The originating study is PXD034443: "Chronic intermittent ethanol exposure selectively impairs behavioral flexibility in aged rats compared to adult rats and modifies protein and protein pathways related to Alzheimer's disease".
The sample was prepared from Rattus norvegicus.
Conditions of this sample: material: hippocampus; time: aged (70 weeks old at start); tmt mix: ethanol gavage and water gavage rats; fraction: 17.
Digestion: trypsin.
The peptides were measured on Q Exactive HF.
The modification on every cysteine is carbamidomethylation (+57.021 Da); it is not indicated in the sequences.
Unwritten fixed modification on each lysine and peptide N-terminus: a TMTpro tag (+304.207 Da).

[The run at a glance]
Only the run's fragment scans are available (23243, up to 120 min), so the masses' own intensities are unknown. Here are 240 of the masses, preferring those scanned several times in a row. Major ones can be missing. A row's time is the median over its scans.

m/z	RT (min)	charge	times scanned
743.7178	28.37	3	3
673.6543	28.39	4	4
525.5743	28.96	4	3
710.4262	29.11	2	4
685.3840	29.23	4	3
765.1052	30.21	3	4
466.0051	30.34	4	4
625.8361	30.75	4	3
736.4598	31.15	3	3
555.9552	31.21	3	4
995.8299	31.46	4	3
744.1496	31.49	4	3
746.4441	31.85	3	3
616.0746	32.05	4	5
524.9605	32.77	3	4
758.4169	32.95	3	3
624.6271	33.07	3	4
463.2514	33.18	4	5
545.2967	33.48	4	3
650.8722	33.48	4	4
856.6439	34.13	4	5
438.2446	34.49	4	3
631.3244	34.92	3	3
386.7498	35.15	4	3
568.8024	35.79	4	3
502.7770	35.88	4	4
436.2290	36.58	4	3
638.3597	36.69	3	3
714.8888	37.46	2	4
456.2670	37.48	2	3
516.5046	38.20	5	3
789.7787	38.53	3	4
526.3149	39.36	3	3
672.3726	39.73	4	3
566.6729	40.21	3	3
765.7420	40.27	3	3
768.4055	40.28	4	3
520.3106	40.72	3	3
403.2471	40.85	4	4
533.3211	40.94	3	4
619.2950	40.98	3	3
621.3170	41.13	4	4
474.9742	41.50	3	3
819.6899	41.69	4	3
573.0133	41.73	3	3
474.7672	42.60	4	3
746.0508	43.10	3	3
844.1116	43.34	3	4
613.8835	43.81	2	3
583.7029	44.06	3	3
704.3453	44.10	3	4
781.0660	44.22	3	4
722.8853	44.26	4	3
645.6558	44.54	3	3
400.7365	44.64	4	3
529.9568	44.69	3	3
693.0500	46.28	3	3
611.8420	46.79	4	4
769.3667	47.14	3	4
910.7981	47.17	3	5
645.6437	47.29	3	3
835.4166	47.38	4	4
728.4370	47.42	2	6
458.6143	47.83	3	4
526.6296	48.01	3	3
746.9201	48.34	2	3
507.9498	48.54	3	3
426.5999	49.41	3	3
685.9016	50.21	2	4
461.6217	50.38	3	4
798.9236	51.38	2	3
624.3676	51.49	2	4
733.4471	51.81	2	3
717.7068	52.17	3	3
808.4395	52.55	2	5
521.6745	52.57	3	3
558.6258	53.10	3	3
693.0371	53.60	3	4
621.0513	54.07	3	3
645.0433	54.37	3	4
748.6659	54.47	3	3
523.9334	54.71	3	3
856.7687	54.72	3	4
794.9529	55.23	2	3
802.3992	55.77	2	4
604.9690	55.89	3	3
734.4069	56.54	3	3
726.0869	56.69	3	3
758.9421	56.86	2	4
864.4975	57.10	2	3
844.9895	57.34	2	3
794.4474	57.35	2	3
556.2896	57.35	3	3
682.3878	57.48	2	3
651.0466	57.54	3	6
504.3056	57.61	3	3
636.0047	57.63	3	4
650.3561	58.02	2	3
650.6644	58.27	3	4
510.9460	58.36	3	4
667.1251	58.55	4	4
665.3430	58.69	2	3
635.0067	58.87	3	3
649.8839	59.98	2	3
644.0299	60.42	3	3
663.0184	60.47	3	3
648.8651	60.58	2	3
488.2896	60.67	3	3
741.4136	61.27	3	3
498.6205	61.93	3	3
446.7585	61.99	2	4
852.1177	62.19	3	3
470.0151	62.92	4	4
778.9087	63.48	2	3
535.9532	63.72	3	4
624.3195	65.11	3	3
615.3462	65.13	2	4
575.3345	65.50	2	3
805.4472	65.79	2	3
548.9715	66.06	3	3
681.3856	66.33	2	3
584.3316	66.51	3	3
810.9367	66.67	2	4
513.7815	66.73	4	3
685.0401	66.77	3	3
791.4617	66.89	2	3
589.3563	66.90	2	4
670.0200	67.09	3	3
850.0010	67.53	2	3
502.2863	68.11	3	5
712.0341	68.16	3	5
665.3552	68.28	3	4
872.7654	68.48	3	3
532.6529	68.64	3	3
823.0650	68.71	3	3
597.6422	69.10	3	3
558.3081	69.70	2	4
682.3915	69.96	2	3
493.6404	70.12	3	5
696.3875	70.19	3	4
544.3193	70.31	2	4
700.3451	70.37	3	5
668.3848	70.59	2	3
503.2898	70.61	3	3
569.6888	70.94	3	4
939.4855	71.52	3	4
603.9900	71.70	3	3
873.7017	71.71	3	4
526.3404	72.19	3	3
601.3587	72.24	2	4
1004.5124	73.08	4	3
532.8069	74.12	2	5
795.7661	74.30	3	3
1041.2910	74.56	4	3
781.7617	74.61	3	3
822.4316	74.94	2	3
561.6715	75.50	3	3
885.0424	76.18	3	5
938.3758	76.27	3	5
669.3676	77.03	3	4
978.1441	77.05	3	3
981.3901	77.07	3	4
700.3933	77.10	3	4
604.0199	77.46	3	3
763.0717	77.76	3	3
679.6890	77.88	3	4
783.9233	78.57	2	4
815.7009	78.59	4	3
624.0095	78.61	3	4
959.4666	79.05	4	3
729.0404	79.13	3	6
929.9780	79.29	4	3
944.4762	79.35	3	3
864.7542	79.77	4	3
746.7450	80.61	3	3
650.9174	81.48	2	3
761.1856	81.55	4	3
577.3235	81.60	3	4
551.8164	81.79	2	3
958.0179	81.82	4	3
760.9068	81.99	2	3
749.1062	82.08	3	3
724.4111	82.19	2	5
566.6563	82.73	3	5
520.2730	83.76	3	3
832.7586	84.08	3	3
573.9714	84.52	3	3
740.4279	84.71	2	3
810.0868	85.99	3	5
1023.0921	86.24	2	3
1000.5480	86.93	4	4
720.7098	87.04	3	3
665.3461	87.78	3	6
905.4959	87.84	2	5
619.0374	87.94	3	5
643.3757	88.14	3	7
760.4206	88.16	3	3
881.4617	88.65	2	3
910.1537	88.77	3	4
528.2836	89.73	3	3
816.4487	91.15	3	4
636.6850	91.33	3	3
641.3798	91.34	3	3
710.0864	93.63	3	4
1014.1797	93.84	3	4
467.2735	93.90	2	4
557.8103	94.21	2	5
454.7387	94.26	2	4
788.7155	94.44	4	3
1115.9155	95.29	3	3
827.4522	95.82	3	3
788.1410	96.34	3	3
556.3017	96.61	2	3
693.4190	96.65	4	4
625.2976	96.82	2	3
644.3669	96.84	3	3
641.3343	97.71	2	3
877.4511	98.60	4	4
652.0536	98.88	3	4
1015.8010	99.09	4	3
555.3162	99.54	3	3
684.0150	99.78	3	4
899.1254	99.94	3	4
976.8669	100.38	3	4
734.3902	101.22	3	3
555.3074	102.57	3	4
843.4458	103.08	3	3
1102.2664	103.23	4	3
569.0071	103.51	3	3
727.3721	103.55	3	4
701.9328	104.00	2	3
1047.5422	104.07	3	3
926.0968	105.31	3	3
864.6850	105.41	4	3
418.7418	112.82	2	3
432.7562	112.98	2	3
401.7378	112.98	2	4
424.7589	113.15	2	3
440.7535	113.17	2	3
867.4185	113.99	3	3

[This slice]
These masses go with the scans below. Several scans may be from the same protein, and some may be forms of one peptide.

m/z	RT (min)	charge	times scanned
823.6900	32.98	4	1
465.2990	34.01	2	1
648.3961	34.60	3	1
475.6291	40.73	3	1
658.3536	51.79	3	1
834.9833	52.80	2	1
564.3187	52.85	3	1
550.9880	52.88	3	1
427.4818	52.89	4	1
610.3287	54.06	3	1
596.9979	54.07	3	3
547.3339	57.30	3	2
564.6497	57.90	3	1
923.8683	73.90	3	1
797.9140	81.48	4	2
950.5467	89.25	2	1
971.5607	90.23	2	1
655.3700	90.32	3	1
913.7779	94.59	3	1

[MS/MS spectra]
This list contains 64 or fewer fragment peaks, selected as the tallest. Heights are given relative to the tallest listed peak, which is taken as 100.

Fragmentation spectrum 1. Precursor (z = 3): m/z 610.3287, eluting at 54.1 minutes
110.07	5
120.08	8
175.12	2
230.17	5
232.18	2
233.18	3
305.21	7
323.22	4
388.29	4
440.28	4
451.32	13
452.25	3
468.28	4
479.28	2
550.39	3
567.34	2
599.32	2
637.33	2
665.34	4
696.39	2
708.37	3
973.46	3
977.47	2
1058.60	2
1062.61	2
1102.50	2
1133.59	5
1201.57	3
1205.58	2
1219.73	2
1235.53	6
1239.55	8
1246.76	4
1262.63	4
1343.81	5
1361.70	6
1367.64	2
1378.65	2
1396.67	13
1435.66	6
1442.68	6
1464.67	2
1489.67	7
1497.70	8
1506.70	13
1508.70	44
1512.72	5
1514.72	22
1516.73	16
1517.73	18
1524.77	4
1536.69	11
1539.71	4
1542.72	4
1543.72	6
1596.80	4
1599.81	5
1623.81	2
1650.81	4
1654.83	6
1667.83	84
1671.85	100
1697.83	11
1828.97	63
What each peak is: no ion series assigned
Best match: none found

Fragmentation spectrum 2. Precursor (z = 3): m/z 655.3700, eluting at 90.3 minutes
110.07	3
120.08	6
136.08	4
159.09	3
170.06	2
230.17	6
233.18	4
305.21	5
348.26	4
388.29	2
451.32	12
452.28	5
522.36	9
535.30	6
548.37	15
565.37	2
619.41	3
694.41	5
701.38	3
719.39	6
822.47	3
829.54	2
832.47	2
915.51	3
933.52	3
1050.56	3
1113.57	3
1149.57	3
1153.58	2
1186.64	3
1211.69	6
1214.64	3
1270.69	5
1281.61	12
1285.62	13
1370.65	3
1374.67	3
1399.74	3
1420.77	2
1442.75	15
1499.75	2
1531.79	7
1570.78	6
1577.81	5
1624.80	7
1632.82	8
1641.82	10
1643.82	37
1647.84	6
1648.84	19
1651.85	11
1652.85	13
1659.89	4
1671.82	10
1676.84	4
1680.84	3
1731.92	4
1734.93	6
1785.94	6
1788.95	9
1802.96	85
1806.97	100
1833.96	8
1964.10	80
What each peak is:
451.32 y1 +K
522.36 y2 +A
1270.69 y8
1399.74 y9 +E
452.28 b1 +F
565.37 b2 +L
694.41 b3 +E
822.47 b4 +Q
1214.64 b7 +LQE[Cation:Na]
1442.75 b9 +LD
1186.64 a7
1964.10 p
120.08 immonium F
305.21 intact tag
Best match: FLEQLQELDAK and a sodium ion in place of a proton (+21.982 Da), position not fixed by the fragments (low)

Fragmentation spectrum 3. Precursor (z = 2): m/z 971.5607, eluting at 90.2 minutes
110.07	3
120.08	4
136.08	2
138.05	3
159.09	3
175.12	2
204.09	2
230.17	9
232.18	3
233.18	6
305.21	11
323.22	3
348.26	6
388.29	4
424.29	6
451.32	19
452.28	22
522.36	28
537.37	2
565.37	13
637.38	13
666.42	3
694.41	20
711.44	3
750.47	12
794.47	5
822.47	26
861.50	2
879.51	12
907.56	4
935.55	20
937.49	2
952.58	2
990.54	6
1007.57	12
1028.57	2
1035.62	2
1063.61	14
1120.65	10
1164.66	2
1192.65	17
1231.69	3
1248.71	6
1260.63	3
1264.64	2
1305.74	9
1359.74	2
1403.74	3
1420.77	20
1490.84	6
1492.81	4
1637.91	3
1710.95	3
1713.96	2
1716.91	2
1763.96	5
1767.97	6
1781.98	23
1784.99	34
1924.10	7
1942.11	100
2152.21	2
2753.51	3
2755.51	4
What each peak is:
451.32 y1 +K
522.36 y2 +A
637.38 y3 +D
750.47 y4 +L
879.51 y5 +E
1007.57 y6 +Q
1120.65 y7 +L
1248.71 y8 +Q
1490.84 y10 +LE
452.28 b1 +F
565.37 b2 +L
694.41 b3 +E
822.47 b4 +Q
935.55 b5 +L
1063.61 b6 +Q
1192.65 b7 +E
1305.74 b8 +L
1420.77 b9 +D
861.50 y5-H2O
990.54 y6-NH3
1231.69 y8-NH3
1359.74 y9-H2O
1403.74 b9-NH3
424.29 a1
537.37 a2
666.42 a3
794.47 a4
907.56 a5
1035.62 a6
1164.66 a7
1942.11 p
120.08 immonium F
305.21 intact tag
Best match: FLEQLQELDAK (high)

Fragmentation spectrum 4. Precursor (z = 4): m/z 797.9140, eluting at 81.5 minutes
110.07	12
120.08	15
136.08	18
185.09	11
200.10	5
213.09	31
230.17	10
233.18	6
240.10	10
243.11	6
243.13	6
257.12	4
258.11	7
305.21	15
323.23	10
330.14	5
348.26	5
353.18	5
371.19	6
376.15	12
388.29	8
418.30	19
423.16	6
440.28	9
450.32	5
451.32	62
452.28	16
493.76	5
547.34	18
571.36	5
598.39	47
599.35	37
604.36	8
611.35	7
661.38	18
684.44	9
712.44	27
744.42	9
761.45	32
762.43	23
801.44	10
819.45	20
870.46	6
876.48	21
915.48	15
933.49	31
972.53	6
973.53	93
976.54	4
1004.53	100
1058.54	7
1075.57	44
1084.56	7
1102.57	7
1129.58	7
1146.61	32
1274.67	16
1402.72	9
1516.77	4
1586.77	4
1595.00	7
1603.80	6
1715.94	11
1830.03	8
What each peak is:
451.32 y1 +K
598.39 y2 +F
761.45 y3 +Y
876.48 y4 +D
973.53 y5 +P
1102.57 y6 +E
418.30 b1 +I
547.34 b2 +E
604.36 b3 +G
661.38 b4 +G
762.43 b5 +T
819.45 b6 +G
933.49 b7 +N
1004.53 b8 +A
1075.57 b9 +A
1146.61 b10 +A
1274.67 b11 +Q
1402.72 b12 +Q
1516.77 b13 +N
1603.80 b14 +S
1084.56 y6-H2O
744.42 b5-H2O
801.44 b6-H2O
915.48 b7-H2O
1058.54 b9-NH3
1129.58 b10-NH3
1586.77 b14-NH3
976.54 a8
185.09 internal PD-CO
200.10 internal AQ
213.09 internal PD
240.10 internal EQ-H2O
243.11 internal QN
243.13 internal LE
257.12 internal QQ
258.11 internal EQ
330.14 internal QNS
353.18 internal LEQ-H2O
371.19 internal LEQ
376.15 internal PDY
120.08 immonium F
136.08 immonium Y
305.21 intact tag
Best match: IEGGTGNAAAQQNSLEQLEPDYFK (high)

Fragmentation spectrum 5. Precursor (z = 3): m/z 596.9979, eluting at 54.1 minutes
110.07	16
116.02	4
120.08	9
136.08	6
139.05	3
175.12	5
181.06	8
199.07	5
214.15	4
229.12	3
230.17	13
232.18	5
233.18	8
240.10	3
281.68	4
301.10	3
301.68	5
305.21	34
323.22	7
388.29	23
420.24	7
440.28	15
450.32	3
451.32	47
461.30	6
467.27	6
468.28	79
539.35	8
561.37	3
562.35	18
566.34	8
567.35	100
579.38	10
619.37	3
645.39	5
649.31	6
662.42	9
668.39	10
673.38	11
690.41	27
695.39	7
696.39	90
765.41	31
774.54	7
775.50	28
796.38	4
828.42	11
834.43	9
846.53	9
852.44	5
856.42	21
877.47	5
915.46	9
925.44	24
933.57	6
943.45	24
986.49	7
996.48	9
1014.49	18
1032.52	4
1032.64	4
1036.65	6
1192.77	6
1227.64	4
What each peak is:
451.32 y1 +K
579.38 y2 +Q
662.42 y3 +T[Dehydrated]
775.50 y4 +L
846.53 y5 +A
933.57 y6 +S
468.28 b1 +Y
567.35 b2 +V
696.39 b3 +E
856.42 b4 +C
943.45 b5 +S
1014.49 b6 +A
562.35 y2-NH3
281.68 y2-NH3²⁺
645.39 y3-NH3
925.44 b5-H2O
996.48 b6-H2O
440.28 a1
539.35 a2
668.39 a3
828.42 a4
915.46 a5
986.49 a6
229.12 internal VE
136.08 immonium Y
305.21 intact tag
Best match: YVECSALT[Dehydrated]QK (fairly high)

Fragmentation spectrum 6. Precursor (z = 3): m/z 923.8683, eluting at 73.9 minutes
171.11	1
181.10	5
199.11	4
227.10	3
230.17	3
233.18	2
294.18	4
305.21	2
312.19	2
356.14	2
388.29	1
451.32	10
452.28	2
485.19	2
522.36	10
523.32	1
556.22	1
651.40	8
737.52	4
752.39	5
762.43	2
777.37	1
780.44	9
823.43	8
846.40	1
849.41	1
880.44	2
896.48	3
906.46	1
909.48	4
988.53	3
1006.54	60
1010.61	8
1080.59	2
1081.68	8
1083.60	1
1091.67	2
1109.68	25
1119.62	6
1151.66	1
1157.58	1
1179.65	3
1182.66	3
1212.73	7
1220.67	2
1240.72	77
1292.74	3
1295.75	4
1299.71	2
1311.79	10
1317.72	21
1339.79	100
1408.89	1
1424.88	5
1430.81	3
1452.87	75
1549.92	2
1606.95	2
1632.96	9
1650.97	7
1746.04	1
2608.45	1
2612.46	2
What each peak is:
451.32 y1 +K
522.36 y2 +A
651.40 y3 +E
780.44 y4 +E
909.48 y5 +E
1006.54 y6 +P
1119.62 y7 +L
1220.67 y8 +T
1317.72 y9 +P
1430.81 y10 +L
988.53 y15²⁺
737.52 b1 +K
1010.61 b4 +GES
1109.68 b5 +V
1240.72 b6 +M
1339.79 b7 +V
1452.87 b8 +L
1549.92 b9 +P
1650.97 b10 +T
762.43 y4-H2O
1299.71 y9-H2O
1091.67 b5-H2O
1632.96 b10-H2O
1746.04 b11-H2O
1081.68 a5
1212.73 a6
1311.79 a7
1424.88 a8
171.11 internal PT-CO
181.10 internal PT-H2O
199.11 internal PT
227.10 internal PE
294.18 internal LPT-H2O
312.19 internal LPT
356.14 internal PEE
485.19 internal PEEE
556.22 internal PEEEA
305.21 intact tag
Best match: KGESVMVLPTLPEEEAK (high)

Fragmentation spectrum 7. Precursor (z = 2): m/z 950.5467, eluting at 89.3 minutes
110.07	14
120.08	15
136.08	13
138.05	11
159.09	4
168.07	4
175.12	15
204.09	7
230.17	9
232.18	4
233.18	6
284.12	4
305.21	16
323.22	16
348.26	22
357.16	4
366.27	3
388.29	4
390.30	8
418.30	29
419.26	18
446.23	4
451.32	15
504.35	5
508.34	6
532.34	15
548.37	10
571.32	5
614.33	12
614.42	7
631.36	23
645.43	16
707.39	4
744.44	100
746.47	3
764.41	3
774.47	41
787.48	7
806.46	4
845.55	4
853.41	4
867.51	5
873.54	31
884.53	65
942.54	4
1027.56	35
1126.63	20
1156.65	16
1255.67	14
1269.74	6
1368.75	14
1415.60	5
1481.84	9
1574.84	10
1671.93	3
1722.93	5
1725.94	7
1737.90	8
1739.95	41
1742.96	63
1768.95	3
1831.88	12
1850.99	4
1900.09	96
What each peak is:
175.12 y1 +R
631.36 y5
744.44 y6 +L
1027.56 y9 +PAD
1126.63 y10 +V
1255.67 y11 +E
1368.75 y12 +L
1481.84 y13 +L
419.26 b1 +N
532.34 b2 +L
645.43 b3 +L
774.47 b4 +E
873.54 b5 +V
1156.65 b8 +PAD
1269.74 b9 +L
614.33 y5-NH3
504.35 a2
746.47 a4
845.55 a5
1900.09 p
284.12 internal PAD
136.08 immonium Y
305.21 intact tag
Best match: NLLEVPADLPPYVR (high)

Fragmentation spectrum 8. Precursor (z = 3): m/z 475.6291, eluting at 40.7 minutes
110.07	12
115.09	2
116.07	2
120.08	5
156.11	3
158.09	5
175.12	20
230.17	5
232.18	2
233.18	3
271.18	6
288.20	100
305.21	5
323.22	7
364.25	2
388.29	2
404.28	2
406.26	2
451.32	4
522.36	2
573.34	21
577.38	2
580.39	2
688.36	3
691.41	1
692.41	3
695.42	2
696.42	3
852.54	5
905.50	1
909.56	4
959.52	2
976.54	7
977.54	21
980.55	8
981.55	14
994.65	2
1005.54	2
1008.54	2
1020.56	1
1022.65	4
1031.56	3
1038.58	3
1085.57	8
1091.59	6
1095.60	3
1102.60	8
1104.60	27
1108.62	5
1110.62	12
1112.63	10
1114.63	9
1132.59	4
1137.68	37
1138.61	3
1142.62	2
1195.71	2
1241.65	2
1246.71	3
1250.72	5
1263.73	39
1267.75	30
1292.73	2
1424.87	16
What each peak is:
175.12 y1 +R
288.20 y2 +L
573.34 y5 +GLD
688.36 y6 +D
852.54 b2 +KD
909.56 b3 +G
1022.65 b4 +L
1137.68 b5 +D
158.09 y1-NH3
271.18 y2-NH3
994.65 a4
1424.87 p
305.21 intact tag
Best match: KDGLDLR (high)

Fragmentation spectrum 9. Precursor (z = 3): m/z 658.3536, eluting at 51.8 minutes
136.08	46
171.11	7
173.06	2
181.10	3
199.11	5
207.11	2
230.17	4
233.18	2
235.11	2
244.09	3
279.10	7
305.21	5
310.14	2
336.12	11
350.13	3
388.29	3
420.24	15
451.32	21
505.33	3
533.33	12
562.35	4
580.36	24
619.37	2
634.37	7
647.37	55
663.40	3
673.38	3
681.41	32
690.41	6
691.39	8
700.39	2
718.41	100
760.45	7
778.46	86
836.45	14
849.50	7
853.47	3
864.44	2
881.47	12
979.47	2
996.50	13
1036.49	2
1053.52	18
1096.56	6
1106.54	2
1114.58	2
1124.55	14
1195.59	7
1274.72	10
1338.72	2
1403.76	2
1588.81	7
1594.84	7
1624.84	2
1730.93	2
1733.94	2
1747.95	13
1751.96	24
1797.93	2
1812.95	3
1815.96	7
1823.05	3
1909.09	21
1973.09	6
What each peak is:
451.32 y1 +K
580.36 y2 +E
681.41 y3 +T
778.46 y4 +P
849.50 y5 +A
420.24 b1 +D
533.33 b2 +I
647.37 b3 +N
718.41 b4 +A
881.47 b5 +Y
996.50 b6 +N[Deamidated]
1053.52 b7 +G
1124.55 b8 +A
1195.59 b9 +A
562.35 y2-H2O
663.40 y3-H2O
760.45 y4-H2O
700.39 b4-H2O
864.44 b5-NH3
979.47 b6-NH3
1036.49 b7-NH3
1106.54 b8-H2O
505.33 a2
619.37 a3
690.41 a4
853.47 a5
1096.56 a8
171.11 internal PT-CO
173.06 internal N[Deamidated]G
181.10 internal PT-H2O
199.11 internal PT
207.11 internal AY-CO
235.11 internal AY
244.09 internal N[Deamidated]GA
279.10 internal YN[Deamidated]
336.12 internal YN[Deamidated]G
350.13 internal AYN[Deamidated]
136.08 immonium Y
305.21 intact tag
Best match: DINAYN[Deamidated]GAAPTEK (high)

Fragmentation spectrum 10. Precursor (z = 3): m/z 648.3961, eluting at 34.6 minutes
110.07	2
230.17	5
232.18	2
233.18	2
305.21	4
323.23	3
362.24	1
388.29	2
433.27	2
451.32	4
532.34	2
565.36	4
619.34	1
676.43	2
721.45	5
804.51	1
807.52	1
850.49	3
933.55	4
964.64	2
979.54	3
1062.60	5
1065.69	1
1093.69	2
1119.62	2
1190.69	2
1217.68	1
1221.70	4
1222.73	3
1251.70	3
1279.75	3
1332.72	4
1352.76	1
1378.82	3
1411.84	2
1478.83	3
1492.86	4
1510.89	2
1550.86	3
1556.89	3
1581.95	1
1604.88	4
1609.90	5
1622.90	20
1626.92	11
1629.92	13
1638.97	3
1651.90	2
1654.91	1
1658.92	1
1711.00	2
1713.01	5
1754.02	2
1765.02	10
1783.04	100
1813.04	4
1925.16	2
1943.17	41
What each peak is:
451.32 y1 +K
565.36 y2 +N
721.45 y4 +GV
850.49 y5 +E
979.54 y6 +E
1411.84 y7 +K
1581.95 y9 +AV
362.24 b1 +G
433.27 b2 +A
532.34 b3 +V
964.64 b4 +K
1093.69 b5 +E
1222.73 b6 +E
1279.75 b7 +G
1378.82 b8 +V
1492.86 b9 +N
1065.69 a5
1943.17 p
305.21 intact tag
Best match: GAVKEEGVNK (fairly high)

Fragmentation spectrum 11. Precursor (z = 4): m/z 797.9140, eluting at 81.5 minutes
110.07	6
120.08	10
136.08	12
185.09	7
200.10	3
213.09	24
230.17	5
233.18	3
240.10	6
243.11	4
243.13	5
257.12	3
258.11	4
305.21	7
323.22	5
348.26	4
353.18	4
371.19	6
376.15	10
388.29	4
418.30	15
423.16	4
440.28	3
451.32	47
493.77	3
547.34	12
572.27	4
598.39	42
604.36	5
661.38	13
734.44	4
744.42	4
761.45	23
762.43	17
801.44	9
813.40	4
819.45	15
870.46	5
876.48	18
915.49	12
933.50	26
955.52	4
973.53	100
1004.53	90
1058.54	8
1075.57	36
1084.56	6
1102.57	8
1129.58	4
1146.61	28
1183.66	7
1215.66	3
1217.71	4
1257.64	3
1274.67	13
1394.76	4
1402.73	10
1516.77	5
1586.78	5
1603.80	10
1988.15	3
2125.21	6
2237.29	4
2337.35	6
The same precursor as scan 4 and at about the same time. The peaks in common include scan 4's b13, b14, y1, y2, y3, y4, y5 and y6.
What each peak is:
451.32 y1 +K
598.39 y2 +F
761.45 y3 +Y
876.48 y4 +D
973.53 y5 +P
1102.57 y6 +E
1215.66 y7 +L
418.30 b1 +I
547.34 b2 +E
604.36 b3 +G
661.38 b4 +G
762.43 b5 +T
819.45 b6 +G
933.50 b7 +N
1004.53 b8 +A
1075.57 b9 +A
1146.61 b10 +A
1274.67 b11 +Q
1402.73 b12 +Q
1516.77 b13 +N
1603.80 b14 +S
955.52 y5-H2O
1084.56 y6-H2O
744.42 b5-H2O
801.44 b6-H2O
915.49 b7-H2O
1058.54 b9-NH3
1129.58 b10-NH3
1257.64 b11-NH3
1586.78 b14-NH3
734.44 a5
185.09 internal PD-CO
200.10 internal AQ
213.09 internal PD
240.10 internal EQ-H2O
243.11 internal QN
243.13 internal LE
257.12 internal QQ
258.11 internal EQ
353.18 internal LEQ-H2O
371.19 internal LEQ
376.15 internal PDY
120.08 immonium F
136.08 immonium Y
305.21 intact tag
Best match: IEGGTGNAAAQQNSLEQLEPDYFK (high)

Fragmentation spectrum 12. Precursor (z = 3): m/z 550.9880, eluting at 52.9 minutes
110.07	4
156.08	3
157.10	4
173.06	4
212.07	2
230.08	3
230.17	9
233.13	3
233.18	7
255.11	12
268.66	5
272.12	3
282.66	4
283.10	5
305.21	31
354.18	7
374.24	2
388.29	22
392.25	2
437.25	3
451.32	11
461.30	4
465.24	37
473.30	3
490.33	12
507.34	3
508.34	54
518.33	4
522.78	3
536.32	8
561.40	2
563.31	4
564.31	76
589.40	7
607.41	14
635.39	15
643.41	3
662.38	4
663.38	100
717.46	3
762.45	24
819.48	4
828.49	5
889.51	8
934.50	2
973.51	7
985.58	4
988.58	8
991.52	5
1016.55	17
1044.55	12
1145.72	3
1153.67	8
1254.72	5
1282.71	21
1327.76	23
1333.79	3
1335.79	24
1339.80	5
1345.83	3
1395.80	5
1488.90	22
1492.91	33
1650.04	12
What each peak is: no ion series assigned
Best match: no reliable match

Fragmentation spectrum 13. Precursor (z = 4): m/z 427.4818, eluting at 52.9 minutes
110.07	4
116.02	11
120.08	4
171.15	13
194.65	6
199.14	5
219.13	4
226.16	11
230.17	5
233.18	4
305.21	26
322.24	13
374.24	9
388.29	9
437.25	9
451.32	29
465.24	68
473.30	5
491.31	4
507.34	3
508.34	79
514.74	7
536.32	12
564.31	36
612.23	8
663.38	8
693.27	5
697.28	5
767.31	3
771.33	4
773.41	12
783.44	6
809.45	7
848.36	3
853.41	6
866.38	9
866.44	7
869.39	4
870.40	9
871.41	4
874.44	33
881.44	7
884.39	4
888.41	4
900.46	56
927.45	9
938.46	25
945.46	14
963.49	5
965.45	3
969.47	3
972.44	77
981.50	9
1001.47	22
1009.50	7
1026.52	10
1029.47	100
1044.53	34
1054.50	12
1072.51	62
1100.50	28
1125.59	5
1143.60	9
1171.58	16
What each peak is:
451.32 y1 +K
226.16 y1²⁺
508.34 y2 +G
945.46 y7
1044.53 y8 +V
1143.60 y9 +V
465.24 b1 +C
564.31 b2 +V
663.38 b3 +V
972.44 b6 +VGD[Cation:Ca]
1029.47 b7 +G
1100.50 b8 +A
491.31 y2-NH3
871.41 y6-NH3
927.45 y7-H2O
1026.52 y8-H2O
1125.59 y9-H2O
437.25 a1
536.32 a2
1001.47 a7
1072.51 a8
171.15 internal VV-CO
199.14 internal VV
305.21 intact tag
Best match: CVVVGDGAVGK, carrying a calcium ion in place of two protons (+37.947 Da) at an undetermined site (fairly high)

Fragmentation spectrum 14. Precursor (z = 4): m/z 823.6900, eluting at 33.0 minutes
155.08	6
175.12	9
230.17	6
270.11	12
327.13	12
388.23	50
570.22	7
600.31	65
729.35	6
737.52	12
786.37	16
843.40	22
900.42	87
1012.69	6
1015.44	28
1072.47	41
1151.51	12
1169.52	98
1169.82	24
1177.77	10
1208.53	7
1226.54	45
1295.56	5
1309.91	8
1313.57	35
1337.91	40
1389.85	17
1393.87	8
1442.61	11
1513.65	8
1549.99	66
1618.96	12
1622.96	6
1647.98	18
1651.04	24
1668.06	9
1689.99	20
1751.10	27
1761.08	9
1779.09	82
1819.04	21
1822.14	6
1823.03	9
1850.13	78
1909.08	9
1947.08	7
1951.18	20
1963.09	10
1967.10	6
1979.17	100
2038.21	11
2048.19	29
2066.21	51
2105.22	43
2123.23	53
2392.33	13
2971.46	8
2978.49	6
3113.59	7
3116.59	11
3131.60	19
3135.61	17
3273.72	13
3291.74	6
What each peak is:
175.12 y1 +R
388.23 y4 +GGV
600.31 y6 +PD
729.35 y7 +E
786.37 y8 +G
843.40 y9 +G
900.42 y10 +G
1015.44 y11 +D
1072.47 y12 +G
1169.52 y13 +P
1226.54 y14 +G
1313.57 y15 +S
1442.61 y16 +E
1513.65 y17 +A
737.52 b1 +K
1169.82 b2 +K
1337.91 b4 +PA
1549.99 b6 +PD
1651.04 b7 +T
1779.09 b8 +Q
1850.13 b9 +A
1979.17 b10 +E
2066.21 b11 +S
2123.23 b12 +G
2392.33 b15 +PGD
1151.51 y13-H2O
1208.53 y14-H2O
1295.56 y15-H2O
1761.08 b8-H2O
2048.19 b11-H2O
2105.22 b12-H2O
1309.91 a4
1751.10 a8
1822.14 a9
1951.18 a10
2038.21 a11
3291.74 p
155.08 internal GP
270.11 internal PGD
327.13 internal GPGD
Best match: KKPAPDTQAESGPGDGGGEPDGGVR (high)

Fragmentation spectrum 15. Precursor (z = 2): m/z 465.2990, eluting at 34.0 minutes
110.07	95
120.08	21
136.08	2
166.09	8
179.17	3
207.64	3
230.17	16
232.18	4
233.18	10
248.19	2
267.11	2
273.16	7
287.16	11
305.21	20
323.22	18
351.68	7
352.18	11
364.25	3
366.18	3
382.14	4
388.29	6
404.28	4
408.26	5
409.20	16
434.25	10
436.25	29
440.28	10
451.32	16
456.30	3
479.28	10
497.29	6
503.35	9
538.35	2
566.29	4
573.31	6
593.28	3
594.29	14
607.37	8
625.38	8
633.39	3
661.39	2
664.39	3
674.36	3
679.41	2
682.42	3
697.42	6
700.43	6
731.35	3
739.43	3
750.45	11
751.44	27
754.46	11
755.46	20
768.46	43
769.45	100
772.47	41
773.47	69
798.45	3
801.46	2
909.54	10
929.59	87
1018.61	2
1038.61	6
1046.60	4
What each peak is: no ion series assigned
Best match: none found

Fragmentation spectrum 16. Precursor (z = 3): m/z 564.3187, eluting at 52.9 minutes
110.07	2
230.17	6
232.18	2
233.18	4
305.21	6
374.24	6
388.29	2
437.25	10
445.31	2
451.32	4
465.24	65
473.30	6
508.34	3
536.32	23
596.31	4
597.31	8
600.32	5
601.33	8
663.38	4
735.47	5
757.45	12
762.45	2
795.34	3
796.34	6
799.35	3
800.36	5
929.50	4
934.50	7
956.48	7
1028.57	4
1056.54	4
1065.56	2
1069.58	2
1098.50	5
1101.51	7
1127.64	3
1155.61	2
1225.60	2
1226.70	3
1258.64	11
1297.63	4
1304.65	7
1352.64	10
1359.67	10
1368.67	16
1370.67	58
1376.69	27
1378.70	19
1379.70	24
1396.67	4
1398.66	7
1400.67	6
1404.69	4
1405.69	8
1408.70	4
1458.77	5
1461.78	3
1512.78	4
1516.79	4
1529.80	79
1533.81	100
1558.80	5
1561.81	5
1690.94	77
Compared with scan 13, this peptide measures about 15.96 Da lighter. The peaks in common include that scan's b1, b3, y1 and y2. Shifted by that mass: that scan's b6 to 956.48, y7 to 929.50, y8 to 1028.57, y9 to 1127.64.
What each peak is:
451.32 y1 +K
508.34 y2 +G
735.47 y5 +GAV
929.50 y7 +GD[Cation:Na]
1028.57 y8 +V
1127.64 y9 +V
1226.70 y10 +V
465.24 b1 +C
663.38 b3 +VV
762.45 b4 +V
956.48 b6 +GD[Cation:Na]
437.25 a1
536.32 a2
1690.94 p
305.21 intact tag
Best match: CVVVGDGAVGK, carrying a sodium ion in place of a proton (+21.982 Da) at an undetermined site (fairly high)

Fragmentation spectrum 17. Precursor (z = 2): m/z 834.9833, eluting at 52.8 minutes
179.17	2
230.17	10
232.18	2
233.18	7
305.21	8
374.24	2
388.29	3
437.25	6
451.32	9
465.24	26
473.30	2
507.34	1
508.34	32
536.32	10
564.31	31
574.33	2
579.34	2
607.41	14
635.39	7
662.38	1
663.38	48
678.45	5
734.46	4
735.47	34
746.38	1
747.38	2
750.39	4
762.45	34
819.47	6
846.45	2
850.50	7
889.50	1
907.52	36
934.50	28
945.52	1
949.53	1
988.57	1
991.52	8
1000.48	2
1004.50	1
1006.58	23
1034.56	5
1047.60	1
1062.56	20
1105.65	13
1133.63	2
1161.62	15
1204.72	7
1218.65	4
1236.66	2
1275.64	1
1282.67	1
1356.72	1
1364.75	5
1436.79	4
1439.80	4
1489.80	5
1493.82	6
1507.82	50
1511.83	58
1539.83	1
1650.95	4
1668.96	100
Compared with scan 16, this peptide measures about 21.98 Da lighter. Shared peaks include that scan's b1, b3, b4, y1, y2 and y5. Moved by the same mass: scan 16's b6 to 934.50, y7 to 907.52, y8 to 1006.58, y9 to 1105.65, y10 to 1204.72.
What each peak is:
451.32 y1 +K
508.34 y2 +G
607.41 y3 +V
678.45 y4 +A
735.47 y5 +G
850.50 y6 +D
907.52 y7 +G
1006.58 y8 +V
1105.65 y9 +V
1204.72 y10 +V
465.24 b1 +C
564.31 b2 +V
663.38 b3 +V
762.45 b4 +V
819.47 b5 +G
934.50 b6 +D
991.52 b7 +G
1062.56 b8 +A
1161.62 b9 +V
1218.65 b10 +G
889.50 y7-H2O
988.57 y8-H2O
437.25 a1
536.32 a2
635.39 a3
734.46 a4
1034.56 a8
1133.63 a9
1668.96 p
305.21 intact tag
Best match: CVVVGDGAVGK (high)

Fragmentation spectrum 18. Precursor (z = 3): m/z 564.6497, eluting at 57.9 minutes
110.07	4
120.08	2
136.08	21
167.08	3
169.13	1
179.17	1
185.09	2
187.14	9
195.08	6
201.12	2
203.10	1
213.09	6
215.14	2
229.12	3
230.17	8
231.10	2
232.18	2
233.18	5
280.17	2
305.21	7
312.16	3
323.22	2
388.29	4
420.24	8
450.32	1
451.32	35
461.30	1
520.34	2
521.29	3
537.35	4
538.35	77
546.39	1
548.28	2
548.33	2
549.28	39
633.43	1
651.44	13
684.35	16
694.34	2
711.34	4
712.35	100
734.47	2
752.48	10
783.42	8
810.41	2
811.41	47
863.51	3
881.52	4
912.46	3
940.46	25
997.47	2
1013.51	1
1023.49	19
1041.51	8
What each peak is:
451.32 y1 +K
538.35 y2 +S
651.44 y3 +L
752.48 y4 +T
881.52 y5 +E
420.24 b1 +D
549.28 b2 +E
712.35 b3 +Y
811.41 b4 +V
940.46 b5 +E
1041.51 b6 +T
520.34 y2-H2O
633.43 y3-H2O
734.47 y4-H2O
863.51 y5-H2O
694.34 b3-H2O
1023.49 b6-H2O
521.29 a2
684.35 a3
783.42 a4
912.46 a5
1013.51 a6
187.14 internal TL-CO
201.12 internal LS
203.10 internal ET-CO
213.09 internal ET-H2O
215.14 internal TL
229.12 internal VE
231.10 internal ET
136.08 immonium Y
305.21 intact tag
Best match: DEYVETLSK (high)

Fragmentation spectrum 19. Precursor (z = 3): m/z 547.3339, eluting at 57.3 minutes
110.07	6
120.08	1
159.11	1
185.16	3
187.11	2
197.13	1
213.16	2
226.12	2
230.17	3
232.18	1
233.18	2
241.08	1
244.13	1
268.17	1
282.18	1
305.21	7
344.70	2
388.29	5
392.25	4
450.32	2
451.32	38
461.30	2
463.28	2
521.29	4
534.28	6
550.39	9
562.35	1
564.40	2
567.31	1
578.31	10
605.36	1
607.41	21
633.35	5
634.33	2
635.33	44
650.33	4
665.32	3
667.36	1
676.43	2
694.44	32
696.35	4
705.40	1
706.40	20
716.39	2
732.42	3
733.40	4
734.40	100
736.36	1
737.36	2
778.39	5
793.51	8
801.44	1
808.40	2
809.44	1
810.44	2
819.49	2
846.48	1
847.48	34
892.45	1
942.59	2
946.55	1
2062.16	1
What each peak is:
451.32 y1 +K
550.39 y2 +V
607.41 y3 +G
694.44 y4 +S
793.51 y5 +V
392.25 b1 +S
463.28 b2 +A
578.31 b3 +D
635.33 b4 +G
734.40 b5 +V
847.48 b6 +I
946.55 b7 +V
676.43 y4-H2O
716.39 b5-H2O
706.40 a5
819.49 a6
159.11 internal VS-CO
185.16 internal VI-CO
187.11 internal VS
213.16 internal VI
226.12 internal VSG-H2O
244.13 internal VSG
305.21 intact tag
Best match: SADGVIVSGVK (high)

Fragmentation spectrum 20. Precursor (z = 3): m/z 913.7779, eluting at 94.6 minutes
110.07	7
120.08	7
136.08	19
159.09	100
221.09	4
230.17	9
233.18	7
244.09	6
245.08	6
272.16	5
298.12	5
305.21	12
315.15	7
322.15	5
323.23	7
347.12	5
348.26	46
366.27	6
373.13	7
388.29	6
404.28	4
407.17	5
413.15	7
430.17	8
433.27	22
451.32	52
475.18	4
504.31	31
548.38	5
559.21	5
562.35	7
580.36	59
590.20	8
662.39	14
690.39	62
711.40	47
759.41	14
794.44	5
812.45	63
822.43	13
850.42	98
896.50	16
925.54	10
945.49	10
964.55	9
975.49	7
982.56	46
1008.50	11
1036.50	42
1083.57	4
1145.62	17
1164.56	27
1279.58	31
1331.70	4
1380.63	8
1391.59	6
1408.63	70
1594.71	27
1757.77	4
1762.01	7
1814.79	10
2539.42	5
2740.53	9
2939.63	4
What each peak is:
451.32 y1 +K
580.36 y2 +E
711.40 y3 +M
812.45 y4 +T
925.54 y5 +L
982.56 y6 +G
1145.62 y7 +Y
1331.70 y8 +W
433.27 b1 +Q
504.31 b2 +A
690.39 b3 +W
850.42 b4 +C
1036.50 b5 +W
1164.56 b6 +Q
1279.58 b7 +D
1408.63 b8 +E
1594.71 b9 +W
1757.77 b10 +Y
1814.79 b11 +G
562.35 y2-H2O
794.44 y4-H2O
964.55 y6-H2O
1391.59 b8-NH3
662.39 a3
822.43 a4
1008.50 a5
1380.63 a8
221.09 internal YG
244.09 internal QD
245.08 internal DE
272.16 internal GLT
315.15 internal WQ
347.12 internal WC
373.13 internal QDE
407.17 internal WYG
430.17 internal WQD
475.18 internal CWQ
559.21 internal WQDE
590.20 internal CWQD
136.08 immonium Y
159.09 immonium W
305.21 intact tag
Best match: QAWCWQDEWYGLTMEK (high)

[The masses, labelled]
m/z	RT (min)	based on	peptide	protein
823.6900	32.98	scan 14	KKPAPDTQAESGPGDGGGEPDGGVR	Larp1
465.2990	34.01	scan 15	unknown	-
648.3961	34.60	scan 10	GAVKEEGVNK	Parp1
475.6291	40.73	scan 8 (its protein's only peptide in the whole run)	KDGLDLR	Ablim2 (rests on one peptide)
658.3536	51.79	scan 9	DINAYN[Deamidated]GAAPTEK	Prdx6
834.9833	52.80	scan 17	CVVVGDGAVGK	Cdc42 (or a close relative)
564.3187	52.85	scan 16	CVVVGDGAVGK and a sodium ion in place of a proton (+21.982 Da), position not fixed by the fragments	Cdc42 (or a close relative)
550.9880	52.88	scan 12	unknown	-
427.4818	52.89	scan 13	CVVVGDGAVGK and a calcium ion in place of two protons (+37.947 Da), position not fixed by the fragments	Cdc42 (or a close relative)
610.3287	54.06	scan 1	unknown	-
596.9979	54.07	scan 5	YVECSALT[Dehydrated]QK	Cdc42 (or a close relative)
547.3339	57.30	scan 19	SADGVIVSGVK	Snx6
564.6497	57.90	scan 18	DEYVETLSK	Vps52
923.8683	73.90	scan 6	KGESVMVLPTLPEEEAK	Prdx6
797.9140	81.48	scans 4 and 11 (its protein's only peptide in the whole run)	IEGGTGNAAAQQNSLEQLEPDYFK	Ebag9 (rests on one peptide)
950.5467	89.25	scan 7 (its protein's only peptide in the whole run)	NLLEVPADLPPYVR	Tpbg (rests on one peptide)
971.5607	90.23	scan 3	FLEQLQELDAK	Vps52
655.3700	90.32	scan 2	FLEQLQELDAK, carrying a sodium ion in place of a proton (+21.982 Da) at an undetermined site (only a guess)	Vps52, if the peptide is right
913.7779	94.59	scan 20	QAWCWQDEWYGLTMEK	Pitpnm2

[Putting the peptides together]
- Scans 3 and 18: 2 peptides of Vacuolar protein sorting-associated protein 52 homolog (Vps52, O55166). These scans cover residues 195-205 and 286-294 of its 723 residues. Scan 2 may belong here too.
- Scans 5, 13, 16 and 17: 2 peptides of Cell division control protein 42 homolog (Cdc42, Q8CFN2). These scans cover residues 6-16 and 154-163 of its 191 residues. Each could also come from a close relative.
- Scans 6 and 9: 2 peptides of Peroxiredoxin-6 (Prdx6, O35244). These scans cover residues 85-97 and 183-199 of its 224 residues.